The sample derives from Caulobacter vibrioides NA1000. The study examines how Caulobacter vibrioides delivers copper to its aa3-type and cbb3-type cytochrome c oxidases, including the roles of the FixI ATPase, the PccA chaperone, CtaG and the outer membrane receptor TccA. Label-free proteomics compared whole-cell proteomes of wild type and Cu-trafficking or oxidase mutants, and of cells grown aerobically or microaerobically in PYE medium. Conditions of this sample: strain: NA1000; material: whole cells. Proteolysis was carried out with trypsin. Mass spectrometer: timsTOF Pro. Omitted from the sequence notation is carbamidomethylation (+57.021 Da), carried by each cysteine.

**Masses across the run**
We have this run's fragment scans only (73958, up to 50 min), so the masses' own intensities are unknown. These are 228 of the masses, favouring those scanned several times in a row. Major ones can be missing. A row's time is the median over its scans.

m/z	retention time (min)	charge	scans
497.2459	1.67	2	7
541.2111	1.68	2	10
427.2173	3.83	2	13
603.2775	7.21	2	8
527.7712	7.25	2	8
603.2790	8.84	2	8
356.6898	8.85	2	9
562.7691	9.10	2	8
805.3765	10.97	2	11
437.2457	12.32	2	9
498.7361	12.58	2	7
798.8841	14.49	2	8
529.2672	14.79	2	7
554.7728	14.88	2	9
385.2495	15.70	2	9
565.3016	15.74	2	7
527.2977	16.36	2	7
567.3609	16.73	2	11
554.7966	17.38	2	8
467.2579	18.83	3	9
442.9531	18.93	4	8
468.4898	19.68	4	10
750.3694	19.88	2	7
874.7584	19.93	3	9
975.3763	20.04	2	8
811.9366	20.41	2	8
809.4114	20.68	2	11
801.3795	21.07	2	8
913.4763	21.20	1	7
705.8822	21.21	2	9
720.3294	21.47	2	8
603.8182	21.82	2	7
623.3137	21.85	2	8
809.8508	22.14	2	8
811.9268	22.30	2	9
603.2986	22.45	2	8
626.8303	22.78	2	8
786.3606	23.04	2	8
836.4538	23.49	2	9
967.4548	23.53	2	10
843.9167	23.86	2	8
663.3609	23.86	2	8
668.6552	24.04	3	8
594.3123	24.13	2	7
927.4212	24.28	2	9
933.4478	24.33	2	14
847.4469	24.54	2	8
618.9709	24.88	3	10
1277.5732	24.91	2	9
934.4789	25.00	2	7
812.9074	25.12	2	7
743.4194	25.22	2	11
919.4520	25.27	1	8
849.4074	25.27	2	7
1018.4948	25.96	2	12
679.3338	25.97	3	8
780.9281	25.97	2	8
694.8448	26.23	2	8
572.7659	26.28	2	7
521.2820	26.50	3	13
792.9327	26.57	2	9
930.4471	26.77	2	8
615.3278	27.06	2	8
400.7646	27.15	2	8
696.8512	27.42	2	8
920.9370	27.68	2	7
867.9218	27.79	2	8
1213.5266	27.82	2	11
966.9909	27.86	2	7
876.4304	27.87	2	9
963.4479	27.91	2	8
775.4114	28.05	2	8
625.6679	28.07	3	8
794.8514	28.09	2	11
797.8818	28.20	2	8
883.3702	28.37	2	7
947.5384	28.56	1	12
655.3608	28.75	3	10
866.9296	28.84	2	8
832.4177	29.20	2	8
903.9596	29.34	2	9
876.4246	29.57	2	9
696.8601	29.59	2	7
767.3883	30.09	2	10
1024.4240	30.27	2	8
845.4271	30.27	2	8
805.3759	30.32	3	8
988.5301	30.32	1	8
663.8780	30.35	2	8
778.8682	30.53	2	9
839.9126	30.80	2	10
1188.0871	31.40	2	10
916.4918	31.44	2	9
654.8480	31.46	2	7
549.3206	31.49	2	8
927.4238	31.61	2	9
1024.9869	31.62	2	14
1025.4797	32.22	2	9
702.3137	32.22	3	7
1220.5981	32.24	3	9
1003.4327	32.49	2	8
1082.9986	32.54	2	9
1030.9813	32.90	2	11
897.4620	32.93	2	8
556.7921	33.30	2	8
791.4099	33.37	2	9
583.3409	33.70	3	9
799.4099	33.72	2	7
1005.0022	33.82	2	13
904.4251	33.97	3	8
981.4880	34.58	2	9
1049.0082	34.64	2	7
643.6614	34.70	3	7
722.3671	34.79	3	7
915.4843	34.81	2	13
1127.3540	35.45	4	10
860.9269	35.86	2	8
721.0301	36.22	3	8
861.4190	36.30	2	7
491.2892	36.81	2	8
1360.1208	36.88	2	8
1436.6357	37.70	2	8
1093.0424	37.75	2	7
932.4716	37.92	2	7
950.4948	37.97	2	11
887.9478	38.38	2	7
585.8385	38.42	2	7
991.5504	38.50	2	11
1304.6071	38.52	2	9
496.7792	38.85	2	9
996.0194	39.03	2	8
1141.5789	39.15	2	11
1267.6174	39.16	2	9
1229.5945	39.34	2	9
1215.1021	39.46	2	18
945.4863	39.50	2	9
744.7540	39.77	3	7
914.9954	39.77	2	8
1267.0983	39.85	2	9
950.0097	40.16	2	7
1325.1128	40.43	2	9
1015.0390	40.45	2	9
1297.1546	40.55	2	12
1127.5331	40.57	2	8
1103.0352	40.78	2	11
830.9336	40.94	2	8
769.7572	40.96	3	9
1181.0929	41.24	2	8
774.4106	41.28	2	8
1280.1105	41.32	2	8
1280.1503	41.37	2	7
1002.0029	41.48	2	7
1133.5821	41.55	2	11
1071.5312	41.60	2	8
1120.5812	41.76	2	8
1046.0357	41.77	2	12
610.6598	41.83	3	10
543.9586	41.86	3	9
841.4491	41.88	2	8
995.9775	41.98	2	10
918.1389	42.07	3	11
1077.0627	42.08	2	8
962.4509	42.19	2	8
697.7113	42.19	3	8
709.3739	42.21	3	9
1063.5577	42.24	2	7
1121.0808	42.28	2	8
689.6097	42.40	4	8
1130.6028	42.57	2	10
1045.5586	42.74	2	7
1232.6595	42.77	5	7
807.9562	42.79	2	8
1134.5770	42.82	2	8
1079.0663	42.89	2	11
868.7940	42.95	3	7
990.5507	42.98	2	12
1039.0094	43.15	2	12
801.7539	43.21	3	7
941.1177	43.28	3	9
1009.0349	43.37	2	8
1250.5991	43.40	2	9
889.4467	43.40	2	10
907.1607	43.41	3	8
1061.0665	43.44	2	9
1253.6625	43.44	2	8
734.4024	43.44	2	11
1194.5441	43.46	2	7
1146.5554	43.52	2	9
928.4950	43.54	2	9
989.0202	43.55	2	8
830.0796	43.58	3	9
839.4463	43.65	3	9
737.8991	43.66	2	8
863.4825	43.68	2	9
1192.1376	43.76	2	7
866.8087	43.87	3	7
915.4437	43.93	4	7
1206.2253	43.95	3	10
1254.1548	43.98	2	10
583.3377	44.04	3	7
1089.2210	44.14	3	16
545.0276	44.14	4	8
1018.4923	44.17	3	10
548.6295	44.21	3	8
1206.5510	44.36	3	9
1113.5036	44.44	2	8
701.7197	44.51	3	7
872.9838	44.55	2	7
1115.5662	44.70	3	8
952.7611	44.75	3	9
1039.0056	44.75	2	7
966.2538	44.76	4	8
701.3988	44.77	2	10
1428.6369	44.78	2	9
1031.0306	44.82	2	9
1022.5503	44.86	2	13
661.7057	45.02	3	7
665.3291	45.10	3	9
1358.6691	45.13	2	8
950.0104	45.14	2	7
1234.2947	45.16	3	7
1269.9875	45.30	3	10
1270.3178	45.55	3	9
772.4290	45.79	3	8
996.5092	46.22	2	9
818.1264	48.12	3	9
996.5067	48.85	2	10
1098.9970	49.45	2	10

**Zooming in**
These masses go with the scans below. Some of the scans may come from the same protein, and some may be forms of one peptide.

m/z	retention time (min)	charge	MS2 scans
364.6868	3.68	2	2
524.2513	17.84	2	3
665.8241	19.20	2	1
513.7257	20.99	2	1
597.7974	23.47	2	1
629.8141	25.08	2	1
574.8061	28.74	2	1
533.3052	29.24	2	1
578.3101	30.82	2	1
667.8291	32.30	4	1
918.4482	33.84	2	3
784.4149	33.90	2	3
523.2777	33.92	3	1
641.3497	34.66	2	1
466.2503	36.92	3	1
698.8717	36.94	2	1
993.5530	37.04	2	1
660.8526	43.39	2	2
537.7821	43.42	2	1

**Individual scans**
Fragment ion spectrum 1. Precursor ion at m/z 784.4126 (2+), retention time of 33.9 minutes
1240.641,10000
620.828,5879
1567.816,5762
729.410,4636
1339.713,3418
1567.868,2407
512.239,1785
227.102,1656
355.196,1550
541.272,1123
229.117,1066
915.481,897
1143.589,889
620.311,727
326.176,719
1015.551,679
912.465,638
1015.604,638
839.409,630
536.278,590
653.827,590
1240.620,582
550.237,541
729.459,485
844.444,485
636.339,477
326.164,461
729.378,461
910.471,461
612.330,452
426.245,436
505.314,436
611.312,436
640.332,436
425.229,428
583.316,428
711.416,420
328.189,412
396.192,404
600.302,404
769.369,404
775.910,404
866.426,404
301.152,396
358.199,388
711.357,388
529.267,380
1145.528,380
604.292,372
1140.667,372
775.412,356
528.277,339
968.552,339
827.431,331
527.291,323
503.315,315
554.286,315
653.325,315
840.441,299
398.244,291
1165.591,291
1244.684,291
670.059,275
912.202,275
Ranked matches:
1) LDVPEVADPEKLDK (very high)
Source protein: Ribosomal RNA small subunit methyltransferase E (CCNA_03528, A0A0H3CF65)
Peak labels: 1240.641 is y11 | 620.828 is y11^2+ | 1567.816 is parent | 729.410 is y6 | 1339.713 is y12 | 512.239 is internal PEVAD | 227.102 is internal PE | 355.196 is internal PEK | 229.117 is b2 | 915.481 is y8 | 1143.589 is y10 | 839.409 is b8 | 536.278 is b5-18 | 844.444 is y7 | 711.416 is y6-18 | 328.189 is b3 | 775.910 is parent-17^2+ | 358.199 is y3-17 | 711.357 is b13^2+ | 775.412 is parent-18^2+ | 827.431 is y7-17 | 503.315 is y4 | 554.286 is b5

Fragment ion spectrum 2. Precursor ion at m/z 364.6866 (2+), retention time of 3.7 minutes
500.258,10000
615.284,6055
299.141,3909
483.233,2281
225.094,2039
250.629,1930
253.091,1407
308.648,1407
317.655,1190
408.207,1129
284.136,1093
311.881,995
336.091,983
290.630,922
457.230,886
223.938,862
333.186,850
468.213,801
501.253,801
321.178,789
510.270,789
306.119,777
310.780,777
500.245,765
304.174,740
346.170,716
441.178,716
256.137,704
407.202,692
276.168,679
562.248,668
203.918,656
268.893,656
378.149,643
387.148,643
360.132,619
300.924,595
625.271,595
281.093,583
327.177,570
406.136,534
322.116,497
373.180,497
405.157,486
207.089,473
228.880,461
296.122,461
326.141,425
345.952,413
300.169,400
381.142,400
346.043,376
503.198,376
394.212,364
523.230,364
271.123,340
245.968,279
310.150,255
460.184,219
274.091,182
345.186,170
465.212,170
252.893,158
Ranked matches: no peptide assigned

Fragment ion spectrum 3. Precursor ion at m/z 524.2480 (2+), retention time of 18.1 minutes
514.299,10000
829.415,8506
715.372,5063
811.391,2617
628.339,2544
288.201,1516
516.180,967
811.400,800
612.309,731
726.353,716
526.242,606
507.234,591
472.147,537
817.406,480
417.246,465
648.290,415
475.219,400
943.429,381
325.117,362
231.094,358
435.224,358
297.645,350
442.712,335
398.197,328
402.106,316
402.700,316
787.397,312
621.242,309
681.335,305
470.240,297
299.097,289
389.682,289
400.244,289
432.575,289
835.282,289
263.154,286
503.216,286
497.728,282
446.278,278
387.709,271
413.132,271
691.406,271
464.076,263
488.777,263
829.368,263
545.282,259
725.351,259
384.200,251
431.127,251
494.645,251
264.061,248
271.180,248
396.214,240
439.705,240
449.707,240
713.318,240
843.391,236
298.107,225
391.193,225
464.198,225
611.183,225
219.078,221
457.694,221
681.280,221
Ranked matches:
1) SMNSNPELR (very high)
Source protein: Uncharacterized protein (CCNA_00111, A0A0H3C3T1)
Peak labels: 514.299 is y4 | 829.415 is y7 | 715.372 is y6 | 628.339 is y5 | 288.201 is y2 | 516.180 is b5-18 | 811.400 is y7-18 | 417.246 is y3 | 943.429 is y8-17 | 271.180 is y2-17 | 219.078 is b2

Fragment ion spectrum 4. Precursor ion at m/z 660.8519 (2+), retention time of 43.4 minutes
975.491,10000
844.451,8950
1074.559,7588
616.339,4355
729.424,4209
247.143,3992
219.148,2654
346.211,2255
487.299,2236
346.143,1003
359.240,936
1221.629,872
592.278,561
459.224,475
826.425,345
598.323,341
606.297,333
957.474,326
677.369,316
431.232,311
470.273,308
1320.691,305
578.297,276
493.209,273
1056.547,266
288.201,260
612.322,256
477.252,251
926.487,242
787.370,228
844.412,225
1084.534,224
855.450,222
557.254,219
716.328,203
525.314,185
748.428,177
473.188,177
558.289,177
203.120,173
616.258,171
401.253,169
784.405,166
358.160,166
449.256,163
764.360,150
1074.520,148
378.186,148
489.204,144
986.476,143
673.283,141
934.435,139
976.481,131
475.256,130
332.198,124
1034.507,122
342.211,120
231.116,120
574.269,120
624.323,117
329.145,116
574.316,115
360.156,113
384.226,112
Ranked matches:
1) VFVMDLEQALR (very high)
Source protein: Nitrogen regulatory protein P-II (glnC, A0A0H3C637)
Peak labels: 975.491 is y8 | 844.451 is y7 | 1074.559 is y9 | 616.339 is y5 | 729.424 is y6 | 247.143 is b2 | 219.148 is a2 | 346.211 is b3 | 487.299 is y4 | 346.143 is internal VMD | 359.240 is y3 | 1221.629 is y10 | 592.278 is b5 | 459.224 is internal VMDL | 957.474 is y8-18 | 470.273 is y4-17 | 1320.691 is parent | 493.209 is internal FVMD | 1056.547 is y9-18 | 288.201 is y2 | 477.252 is b4 | 203.120 is internal VM-28 | 358.160 is internal DLE | 449.256 is a4 | 378.186 is internal FVM | 489.204 is internal MDLE | 342.211 is y3-17 | 231.116 is internal VM | 574.269 is b5-18 | 329.145 is internal EQA | 360.156 is internal MDL

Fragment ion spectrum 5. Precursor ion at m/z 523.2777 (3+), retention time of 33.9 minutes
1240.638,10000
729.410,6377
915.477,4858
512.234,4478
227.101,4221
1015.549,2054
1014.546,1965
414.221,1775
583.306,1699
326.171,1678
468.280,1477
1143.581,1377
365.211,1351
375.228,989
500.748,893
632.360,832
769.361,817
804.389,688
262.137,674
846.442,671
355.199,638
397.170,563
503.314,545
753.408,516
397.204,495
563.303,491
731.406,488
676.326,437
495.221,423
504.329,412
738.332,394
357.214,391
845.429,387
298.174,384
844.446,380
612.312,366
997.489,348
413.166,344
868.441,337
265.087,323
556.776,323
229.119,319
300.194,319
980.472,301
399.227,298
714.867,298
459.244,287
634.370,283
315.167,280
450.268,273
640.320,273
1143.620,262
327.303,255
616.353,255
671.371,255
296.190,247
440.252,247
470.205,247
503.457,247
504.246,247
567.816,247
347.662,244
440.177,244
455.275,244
Same neutral mass as scan 1, in a different charge state and at about the same time. Shared peaks include that scan's b2, y4, y6, y7, y8, y10 and y11.
Ranked matches:
1) LDVPEVADPEKLDK (very high)
Source protein: Ribosomal RNA small subunit methyltransferase E (CCNA_03528, A0A0H3CF65)
Peak labels: 1240.638 is y11 | 729.410 is y6 | 915.477 is y8 | 512.234 is internal PEVAD | 227.101 is internal PE | 1015.549 is y9 M+1 | 1014.546 is y9 | 414.221 is y11^3+ | 583.306 is internal PEKLD | 326.171 is internal VPE | 468.280 is internal PEKL | 1143.581 is y10 | 365.211 is y6^2+ | 375.228 is y3 | 632.360 is y5 | 262.137 is y2 | 355.199 is internal PEK | 503.314 is y4 | 397.204 is internal PEVA | 563.303 is y10-18^2+ | 357.214 is y3-18 | 844.446 is y7 | 612.312 is y11-17^2+ | 413.166 is internal ADPE | 229.119 is b2 | 300.194 is a3

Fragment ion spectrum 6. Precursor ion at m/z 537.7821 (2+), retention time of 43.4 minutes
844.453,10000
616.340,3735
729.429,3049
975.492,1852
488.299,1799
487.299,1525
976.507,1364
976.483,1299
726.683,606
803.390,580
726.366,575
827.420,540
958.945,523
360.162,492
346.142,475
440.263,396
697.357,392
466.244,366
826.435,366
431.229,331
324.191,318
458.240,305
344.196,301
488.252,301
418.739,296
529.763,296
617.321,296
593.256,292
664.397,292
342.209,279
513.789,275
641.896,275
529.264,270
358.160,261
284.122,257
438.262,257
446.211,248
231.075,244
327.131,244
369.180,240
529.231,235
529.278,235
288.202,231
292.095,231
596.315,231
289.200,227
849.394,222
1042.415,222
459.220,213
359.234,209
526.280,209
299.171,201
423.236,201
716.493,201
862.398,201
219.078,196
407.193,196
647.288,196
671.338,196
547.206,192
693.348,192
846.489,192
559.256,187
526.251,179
Relative to scan 4, this peptide measures about 246.14 Da lighter. Recurring here: scan 4's y2, y3, y4, y5, y6, y7 and y8. Shifted by that mass: that scan's b5 to 346.142 (b3 here).
Ranked matches:
1) VMDLEQALR (very high)
Source protein: Nitrogen regulatory protein P-II (glnC, A0A0H3C637)
Peak labels: 844.453 is y7 | 616.340 is y5 | 729.429 is y6 | 975.492 is y8 | 487.299 is y4 | 827.420 is y7-17 | 346.142 is b3 | 826.435 is y7-18 | 431.229 is a4 | 488.252 is y8^2+ | 342.209 is y3-17 | 358.160 is internal DLE | 529.278 is parent-17^2+ | 288.202 is y2 | 459.220 is b4 | 359.234 is y3

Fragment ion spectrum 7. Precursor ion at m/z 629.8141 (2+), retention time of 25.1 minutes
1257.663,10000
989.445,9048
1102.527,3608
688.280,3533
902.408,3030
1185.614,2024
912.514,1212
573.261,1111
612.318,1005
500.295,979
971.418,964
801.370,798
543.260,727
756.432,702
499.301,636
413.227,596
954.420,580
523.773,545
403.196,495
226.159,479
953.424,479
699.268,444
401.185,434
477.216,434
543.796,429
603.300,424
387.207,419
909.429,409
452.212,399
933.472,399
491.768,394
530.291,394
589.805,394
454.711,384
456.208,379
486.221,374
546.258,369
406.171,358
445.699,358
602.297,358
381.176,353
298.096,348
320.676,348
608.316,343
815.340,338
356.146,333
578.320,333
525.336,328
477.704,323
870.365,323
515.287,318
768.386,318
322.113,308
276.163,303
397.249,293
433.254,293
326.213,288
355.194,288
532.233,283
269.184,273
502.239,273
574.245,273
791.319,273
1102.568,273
Ranked matches:
1) GVLSTIDCHTR (very high)
Source protein: Type IV secretory pathway, VirB6 channel protein (CCNA_02502, A0A0H3CAU1)
Peak labels: 989.445 is y8 | 1102.527 is y9 | 688.280 is y5 | 902.408 is y7 | 573.261 is y4 | 971.418 is y8-18 | 801.370 is y6 | 543.260 is y9-17^2+ | 413.227 is y3 | 401.185 is y6^2+ | 486.221 is y8-18^2+ | 298.096 is internal CH | 276.163 is y2

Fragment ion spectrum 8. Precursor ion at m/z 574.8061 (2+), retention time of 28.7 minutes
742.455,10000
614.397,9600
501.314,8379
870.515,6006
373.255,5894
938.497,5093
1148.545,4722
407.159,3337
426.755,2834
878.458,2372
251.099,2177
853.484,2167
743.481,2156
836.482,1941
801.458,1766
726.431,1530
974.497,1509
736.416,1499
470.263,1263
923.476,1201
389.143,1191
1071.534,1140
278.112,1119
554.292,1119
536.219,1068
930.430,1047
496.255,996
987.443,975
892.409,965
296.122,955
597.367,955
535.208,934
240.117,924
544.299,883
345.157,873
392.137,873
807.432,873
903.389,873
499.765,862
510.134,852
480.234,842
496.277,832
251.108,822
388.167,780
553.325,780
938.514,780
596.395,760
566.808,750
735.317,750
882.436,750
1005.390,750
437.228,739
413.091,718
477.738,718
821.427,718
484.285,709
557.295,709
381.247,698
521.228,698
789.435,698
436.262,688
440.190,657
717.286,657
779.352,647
Ranked matches:
1) DYQQLQVVR (very high)
Source protein: Pantothenate synthetase (panC, Q9A6C8)
Peak labels: 742.455 is y6 | 614.397 is y5 | 501.314 is y4 | 870.515 is y7 | 373.255 is y3 | 407.159 is b3 | 251.099 is a2 | 853.484 is y7-17 | 974.497 is b8 | 389.143 is b3-18 | 597.367 is y5-17 | 535.208 is b4 | 484.285 is y4-17

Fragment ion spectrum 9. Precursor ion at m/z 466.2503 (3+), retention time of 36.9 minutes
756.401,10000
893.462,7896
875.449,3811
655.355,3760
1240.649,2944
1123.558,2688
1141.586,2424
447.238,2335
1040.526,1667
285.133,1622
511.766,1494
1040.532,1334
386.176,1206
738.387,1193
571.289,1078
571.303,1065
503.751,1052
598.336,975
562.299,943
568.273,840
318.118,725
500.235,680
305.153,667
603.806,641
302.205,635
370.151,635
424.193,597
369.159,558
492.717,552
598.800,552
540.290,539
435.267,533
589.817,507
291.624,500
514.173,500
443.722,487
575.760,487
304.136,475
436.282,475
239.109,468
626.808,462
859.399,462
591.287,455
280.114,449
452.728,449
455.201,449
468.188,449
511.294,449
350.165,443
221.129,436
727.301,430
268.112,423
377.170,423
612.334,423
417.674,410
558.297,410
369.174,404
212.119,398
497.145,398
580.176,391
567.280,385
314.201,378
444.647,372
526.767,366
Ranked matches:
1) GVVTFHTGYLFR (very high)
Source protein: Uncharacterized protein (CCNA_00111, A0A0H3C3T1)
Peak labels: 756.401 is y6 | 893.462 is y7 | 875.449 is y7-18 | 655.355 is y5 | 1240.649 is y10 | 1123.558 is y9-18 | 1141.586 is y9 | 447.238 is y7^2+ | 285.133 is internal FH | 511.766 is y8-18^2+ | 1040.532 is y8 | 738.387 is y6-18 | 571.289 is y9^2+ | 598.336 is y4 | 562.299 is y9-18^2+ | 435.267 is y3

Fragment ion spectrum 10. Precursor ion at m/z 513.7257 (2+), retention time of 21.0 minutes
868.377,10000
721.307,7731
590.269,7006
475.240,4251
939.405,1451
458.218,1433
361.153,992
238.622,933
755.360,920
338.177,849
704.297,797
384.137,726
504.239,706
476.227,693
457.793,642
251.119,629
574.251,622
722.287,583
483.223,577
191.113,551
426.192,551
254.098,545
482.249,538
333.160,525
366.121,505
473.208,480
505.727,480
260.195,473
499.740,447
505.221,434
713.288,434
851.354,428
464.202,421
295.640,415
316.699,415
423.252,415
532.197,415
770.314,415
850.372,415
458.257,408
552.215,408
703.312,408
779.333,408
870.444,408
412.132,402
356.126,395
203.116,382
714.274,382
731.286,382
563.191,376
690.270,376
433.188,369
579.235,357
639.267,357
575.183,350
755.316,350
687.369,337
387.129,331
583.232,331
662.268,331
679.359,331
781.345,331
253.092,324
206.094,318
Ranked matches:
1) SAFMDHYR (very high)
Source protein: Type IV secretory pathway, VirB6 channel protein (CCNA_02502, A0A0H3CAU1)
Peak labels: 868.377 is y6 | 721.307 is y5 | 590.269 is y4 | 475.240 is y3 | 939.405 is y7 | 458.218 is y3-17 | 361.153 is y5^2+ | 338.177 is y2 | 505.727 is parent-17^2+ M+1 | 505.221 is parent-17^2+ | 851.354 is y6-17 | 295.640 is y4^2+ | 850.372 is y6-18 | 552.215 is b5 | 253.092 is internal DH

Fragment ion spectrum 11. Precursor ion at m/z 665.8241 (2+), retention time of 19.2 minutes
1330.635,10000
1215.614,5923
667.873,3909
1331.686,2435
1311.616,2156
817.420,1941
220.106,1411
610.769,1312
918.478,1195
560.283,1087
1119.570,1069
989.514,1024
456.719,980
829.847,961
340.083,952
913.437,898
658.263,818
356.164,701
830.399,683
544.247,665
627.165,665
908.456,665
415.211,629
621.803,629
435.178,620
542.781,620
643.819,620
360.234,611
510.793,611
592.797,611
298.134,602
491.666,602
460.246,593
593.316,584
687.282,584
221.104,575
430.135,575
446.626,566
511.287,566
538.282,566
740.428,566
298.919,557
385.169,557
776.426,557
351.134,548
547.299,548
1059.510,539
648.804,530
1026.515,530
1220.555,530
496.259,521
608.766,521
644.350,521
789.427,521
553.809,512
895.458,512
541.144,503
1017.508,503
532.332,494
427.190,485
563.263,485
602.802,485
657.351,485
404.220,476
Ranked matches:
1) DPEATKEAWQR (very high)
Source protein: Uncharacterized protein (CCNA_00111, A0A0H3C3T1)
Peak labels: 1330.635 is parent | 1215.614 is y10 | 817.420 is y6 | 918.478 is y7 | 560.283 is y4 | 989.514 is y8

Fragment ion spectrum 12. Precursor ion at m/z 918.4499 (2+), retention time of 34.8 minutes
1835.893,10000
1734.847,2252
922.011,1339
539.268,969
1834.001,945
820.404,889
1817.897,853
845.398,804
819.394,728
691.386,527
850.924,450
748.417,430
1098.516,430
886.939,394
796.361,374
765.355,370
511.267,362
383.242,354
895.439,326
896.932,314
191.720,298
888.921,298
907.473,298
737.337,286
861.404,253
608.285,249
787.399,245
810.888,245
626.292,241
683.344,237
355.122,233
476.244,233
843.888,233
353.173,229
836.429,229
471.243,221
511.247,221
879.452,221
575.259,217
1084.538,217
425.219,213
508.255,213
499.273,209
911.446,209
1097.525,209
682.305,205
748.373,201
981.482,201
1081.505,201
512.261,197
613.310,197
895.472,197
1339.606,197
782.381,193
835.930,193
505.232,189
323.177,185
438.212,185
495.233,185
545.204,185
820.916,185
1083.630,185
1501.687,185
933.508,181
Ranked matches:
1) TPPGWSLM[+15.9949]AMGPPNHVK (moderate)
2) TPPGWSLMAM[+15.9949]GPPNHVK (very low)
The site of the modification is ambiguous.
Source protein: Uncharacterized protein (CCNA_00111, A0A0H3C3T1)
Peak labels for the leading candidate: 1835.893 is parent | 1734.847 is y16 | 539.268 is b5 | 845.398 is b16^2+ | 819.394 is y15^2+ | 691.386 is y6 | 748.417 is y7 | 511.267 is a5 | 383.242 is y3 | 608.285 is b6-18 | 787.399 is y15-64^2+ | 810.888 is y15-17^2+ | 626.292 is b6 | 879.452 is y8 | 1097.525 is y10 | 1339.606 is b13 | 438.212 is internal PPGW

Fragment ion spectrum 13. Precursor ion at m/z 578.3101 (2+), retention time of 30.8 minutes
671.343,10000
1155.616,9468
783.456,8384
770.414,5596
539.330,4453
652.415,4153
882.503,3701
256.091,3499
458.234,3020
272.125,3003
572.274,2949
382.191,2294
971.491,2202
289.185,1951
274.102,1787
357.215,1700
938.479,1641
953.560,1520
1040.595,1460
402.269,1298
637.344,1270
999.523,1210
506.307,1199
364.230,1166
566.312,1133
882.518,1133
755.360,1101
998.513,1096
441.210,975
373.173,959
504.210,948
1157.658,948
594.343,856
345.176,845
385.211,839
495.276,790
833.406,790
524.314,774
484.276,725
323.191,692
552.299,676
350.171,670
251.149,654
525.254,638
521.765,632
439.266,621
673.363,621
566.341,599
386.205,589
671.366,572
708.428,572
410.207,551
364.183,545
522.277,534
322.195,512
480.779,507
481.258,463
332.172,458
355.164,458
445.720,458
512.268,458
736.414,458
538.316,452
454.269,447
Ranked matches:
1) DSAVMLHLAAK (very high)
Source protein: Sulfate adenylyltransferase subunit 2 (cysD, Q9A881)
Peak labels: 1155.616 is parent | 783.456 is y7 | 539.330 is y5 | 652.415 is y6 | 256.091 is b3-18 | 382.191 is internal MLH | 289.185 is y3 | 274.102 is b3 | 938.479 is b9 | 953.560 is y9 | 1040.595 is y10 | 402.269 is y4 | 882.518 is y8 | 373.173 is b4 | 504.210 is b5 | 345.176 is a4 | 495.276 is internal MLHL | 481.258 is internal VMLH | 355.164 is b4-18
Further peaks fit a co-eluting peptide: GVDLVVNPGER (2+), giving 272.125 is b3 | 385.211 is b4 | 458.234 is y4 | 484.276 is b5 | 572.274 is y5 | 671.343 is y6 | 770.414 is y7

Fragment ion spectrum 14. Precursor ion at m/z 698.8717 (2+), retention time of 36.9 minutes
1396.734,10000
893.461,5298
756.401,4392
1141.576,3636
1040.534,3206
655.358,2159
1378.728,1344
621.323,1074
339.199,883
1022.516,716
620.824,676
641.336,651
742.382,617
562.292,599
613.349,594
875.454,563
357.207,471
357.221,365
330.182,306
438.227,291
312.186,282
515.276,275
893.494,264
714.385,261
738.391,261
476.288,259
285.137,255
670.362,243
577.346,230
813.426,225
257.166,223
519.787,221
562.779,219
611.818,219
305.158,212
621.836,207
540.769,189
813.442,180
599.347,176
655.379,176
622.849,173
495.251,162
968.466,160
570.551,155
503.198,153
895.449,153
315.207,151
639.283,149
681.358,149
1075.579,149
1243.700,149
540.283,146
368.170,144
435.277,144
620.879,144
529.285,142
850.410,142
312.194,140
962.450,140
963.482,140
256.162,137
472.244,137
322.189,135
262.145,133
Same neutral mass as scan 9, at another charge and at about the same time. Recurring here: that scan's y3, y5, y6, y7, y8 and y9.
Ranked matches:
1) GVVTFHTGYLFR (very high)
Source protein: Uncharacterized protein (CCNA_00111, A0A0H3C3T1)
Peak labels: 1396.734 is parent | 893.461 is y7 | 756.401 is y6 | 1141.576 is y9 | 1040.534 is y8 | 655.358 is y5 | 339.199 is b4-18 | 1022.516 is y8-18 | 620.824 is y10^2+ | 641.336 is b6 | 742.382 is b7 | 562.292 is y9-18^2+ | 613.349 is a6 | 875.454 is y7-18 | 357.207 is b4 | 438.227 is y7-18^2+ | 738.391 is y6-18 | 285.137 is internal FH | 670.362 is y11^2+ | 562.779 is y9-17^2+ | 611.818 is b11^2+ | 305.158 is y2-17 | 435.277 is y3 | 529.285 is b10-18^2+ | 256.162 is b3 | 322.189 is y2

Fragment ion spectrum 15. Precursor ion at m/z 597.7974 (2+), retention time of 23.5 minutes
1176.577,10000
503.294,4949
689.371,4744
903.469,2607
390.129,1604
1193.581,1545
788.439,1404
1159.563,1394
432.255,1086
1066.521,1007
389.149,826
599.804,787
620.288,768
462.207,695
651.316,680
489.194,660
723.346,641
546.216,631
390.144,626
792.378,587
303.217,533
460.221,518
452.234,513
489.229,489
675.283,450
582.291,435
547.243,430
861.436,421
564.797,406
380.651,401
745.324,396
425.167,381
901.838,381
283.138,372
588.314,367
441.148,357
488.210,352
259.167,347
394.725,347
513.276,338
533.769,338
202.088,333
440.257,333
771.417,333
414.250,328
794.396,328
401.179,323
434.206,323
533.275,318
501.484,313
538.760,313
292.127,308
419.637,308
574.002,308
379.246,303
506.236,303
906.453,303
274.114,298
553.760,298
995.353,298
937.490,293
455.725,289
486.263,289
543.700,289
Ranked matches:
1) QYDVWAEKR (very high)
Source protein: Uncharacterized protein (CCNA_00111, A0A0H3C3T1)
Peak labels: 503.294 is y4 | 689.371 is y5 | 903.469 is y7 | 390.129 is b3-17 | 788.439 is y6 | 432.255 is y3 | 1066.521 is y8 | 389.149 is b3-18 | 489.194 is b4-17 | 303.217 is y2 | 452.234 is y7^2+ | 675.283 is b5-17 | 745.324 is b6-18 | 488.210 is b4-18 | 394.725 is y6^2+ | 533.769 is y8^2+ | 771.417 is y6-17 | 414.250 is y3-18 | 401.179 is internal DVW | 292.127 is b2 | 274.114 is b2-18 | 486.263 is y4-17

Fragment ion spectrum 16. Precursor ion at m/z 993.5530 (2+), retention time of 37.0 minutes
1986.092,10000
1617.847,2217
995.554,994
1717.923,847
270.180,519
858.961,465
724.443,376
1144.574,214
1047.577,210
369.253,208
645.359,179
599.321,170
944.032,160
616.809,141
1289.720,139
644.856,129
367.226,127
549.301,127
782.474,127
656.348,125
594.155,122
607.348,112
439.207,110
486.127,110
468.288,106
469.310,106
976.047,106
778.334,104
Ranked matches:
1) VAVVPTMGALHEGHLSLVR (high)
Source protein: Pantothenate synthetase (panC, Q9A6C8)
Peak labels: 1986.092 is parent | 1617.847 is y15 | 270.180 is b3 | 858.961 is y16^2+ | 724.443 is y6 | 369.253 is b4 | 645.359 is y12^2+ M+1 | 644.856 is y12^2+

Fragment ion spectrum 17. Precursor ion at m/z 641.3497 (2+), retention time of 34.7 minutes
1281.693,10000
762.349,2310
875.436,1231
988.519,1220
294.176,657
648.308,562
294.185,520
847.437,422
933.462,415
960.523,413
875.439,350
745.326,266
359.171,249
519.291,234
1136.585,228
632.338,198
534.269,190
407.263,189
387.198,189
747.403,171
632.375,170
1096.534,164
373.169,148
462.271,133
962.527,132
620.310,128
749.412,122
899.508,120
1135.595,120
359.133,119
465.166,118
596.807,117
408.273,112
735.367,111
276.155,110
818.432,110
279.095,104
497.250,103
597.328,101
Ranked matches:
1) RTEFNNLIFK (very high)
Source protein: Uncharacterized protein (CCNA_00111, A0A0H3C3T1)
Peak labels: 1281.693 is parent | 762.349 is b6 | 875.436 is b7 | 988.519 is b8 | 648.308 is b5 | 294.185 is y2 | 847.437 is a7 | 960.523 is a8 | 745.326 is b6-17 | 632.338 is parent-18^2+ | 534.269 is b4 | 407.263 is y3 | 387.198 is b3 | 373.169 is b6-17^2+ | 620.310 is a5 | 1135.595 is b9

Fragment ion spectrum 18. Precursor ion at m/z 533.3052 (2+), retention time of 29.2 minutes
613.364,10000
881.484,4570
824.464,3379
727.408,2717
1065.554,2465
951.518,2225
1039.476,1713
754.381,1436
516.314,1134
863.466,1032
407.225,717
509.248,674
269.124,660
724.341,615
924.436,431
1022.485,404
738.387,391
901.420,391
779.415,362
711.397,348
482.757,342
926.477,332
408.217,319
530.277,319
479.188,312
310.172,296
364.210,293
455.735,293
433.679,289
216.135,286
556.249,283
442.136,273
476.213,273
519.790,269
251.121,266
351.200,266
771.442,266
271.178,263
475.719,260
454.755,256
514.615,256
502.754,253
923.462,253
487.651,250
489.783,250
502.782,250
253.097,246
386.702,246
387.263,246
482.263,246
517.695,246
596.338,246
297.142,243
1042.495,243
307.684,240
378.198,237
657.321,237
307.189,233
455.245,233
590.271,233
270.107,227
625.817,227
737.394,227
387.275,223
Ranked matches:
1) LAGPNPEVLR (very high)
Source protein: Type IV secretory pathway, VirB6 channel protein (CCNA_02502, A0A0H3CAU1)
Peak labels: 613.364 is y5 | 881.484 is y8 | 824.464 is y7 | 727.408 is y6 | 516.314 is y4 | 863.466 is y8-18 | 269.124 is internal GPN | 364.210 is y6^2+ | 271.178 is y2-17 | 596.338 is y5-17 | 307.189 is y5^2+ | 387.275 is y3

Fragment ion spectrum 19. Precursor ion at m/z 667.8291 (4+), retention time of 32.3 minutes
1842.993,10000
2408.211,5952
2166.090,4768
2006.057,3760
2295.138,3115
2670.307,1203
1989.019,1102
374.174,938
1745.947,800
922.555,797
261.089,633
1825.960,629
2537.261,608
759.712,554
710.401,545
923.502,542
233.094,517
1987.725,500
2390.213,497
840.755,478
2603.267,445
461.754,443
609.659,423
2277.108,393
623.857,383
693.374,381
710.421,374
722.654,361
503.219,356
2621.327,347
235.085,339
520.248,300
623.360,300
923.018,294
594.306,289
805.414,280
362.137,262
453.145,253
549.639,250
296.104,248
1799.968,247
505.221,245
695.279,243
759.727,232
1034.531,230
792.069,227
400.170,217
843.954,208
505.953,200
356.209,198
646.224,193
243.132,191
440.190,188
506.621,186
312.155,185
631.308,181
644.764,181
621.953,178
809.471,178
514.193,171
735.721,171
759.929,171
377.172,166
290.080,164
Ranked matches:
1) MELECYPTENRPPEIVPGRPQR (very high)
Source protein: Uncharacterized protein (CCNA_00111, A0A0H3C3T1)
Peak labels: 1842.993 is y16 | 2408.211 is y20 | 2166.090 is y18 | 2006.057 is y17 | 2295.138 is y19 | 1989.019 is y17-17 | 374.174 is b3 | 1745.947 is y15 | 922.555 is y8 | 261.089 is b2 | 1825.960 is y16-17 | 2537.261 is y21 | 710.401 is y6 | 233.094 is a2 | 2390.213 is y20-18 | 2277.108 is y19-18 | 623.857 is y11^2+ M+1 | 693.374 is y6-17 | 503.219 is b4 | 623.360 is y11^2+ | 453.145 is internal ECY | 505.953 is y13^3+ | 243.132 is internal EL | 809.471 is y7 | 290.080 is internal EC

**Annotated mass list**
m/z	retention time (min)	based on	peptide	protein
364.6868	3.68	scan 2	unknown	-
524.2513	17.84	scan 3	SMNSNPELR	Uncharacterized protein (A0A0H3C3T1)
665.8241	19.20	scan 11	DPEATKEAWQR	Uncharacterized protein (A0A0H3C3T1)
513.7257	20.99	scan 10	SAFMDHYR	Type IV secretory pathway, VirB6 channel protein (A0A0H3CAU1)
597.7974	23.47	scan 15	QYDVWAEKR	Uncharacterized protein (A0A0H3C3T1)
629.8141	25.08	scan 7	GVLSTIDCHTR	Type IV secretory pathway, VirB6 channel protein (A0A0H3CAU1)
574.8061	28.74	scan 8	DYQQLQVVR	panC
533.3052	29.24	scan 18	LAGPNPEVLR	Type IV secretory pathway, VirB6 channel protein (A0A0H3CAU1)
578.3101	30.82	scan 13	DSAVMLHLAAK	cysD
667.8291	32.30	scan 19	MELECYPTENRPPEIVPGRPQR	Uncharacterized protein (A0A0H3C3T1)
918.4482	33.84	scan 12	TPPGWSLM[+15.9949]AMGPPNHVK (site uncertain)	Uncharacterized protein (A0A0H3C3T1)
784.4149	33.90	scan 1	LDVPEVADPEKLDK	Ribosomal RNA small subunit methyltransferase E (A0A0H3CF65)
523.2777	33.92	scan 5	LDVPEVADPEKLDK	Ribosomal RNA small subunit methyltransferase E (A0A0H3CF65)
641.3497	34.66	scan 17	RTEFNNLIFK	Uncharacterized protein (A0A0H3C3T1)
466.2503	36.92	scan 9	GVVTFHTGYLFR	Uncharacterized protein (A0A0H3C3T1)
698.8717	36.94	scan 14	GVVTFHTGYLFR	Uncharacterized protein (A0A0H3C3T1)
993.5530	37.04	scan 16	VAVVPTMGALHEGHLSLVR	panC
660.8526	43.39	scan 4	VFVMDLEQALR	glnC
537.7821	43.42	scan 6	VMDLEQALR	glnC

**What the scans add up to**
- Scans 3, 9, 11, 12, 14, 15, 17 and 19: 7 peptides of Uncharacterized protein (CCNA_00111, A0A0H3C3T1). These scans cover residues 1-22, 90-118, 177-185, 187-204 and 206-216 of its 248 residues.
- Scans 4 and 6: 2 peptides of Nitrogen regulatory protein P-II (glnC, A0A0H3C637). These scans cover residues 91-101 of its 114 residues.
- Scans 7, 10 and 18: 3 peptides of Type IV secretory pathway, VirB6 channel protein (CCNA_02502, A0A0H3CAU1). These scans cover residues 16-26, 149-158 and 372-379 of its 386 residues.
- Scans 8 and 16: 2 peptides of Pantothenate synthetase (panC, Q9A6C8). These scans cover residues 27-45 and 153-161 of its 285 residues.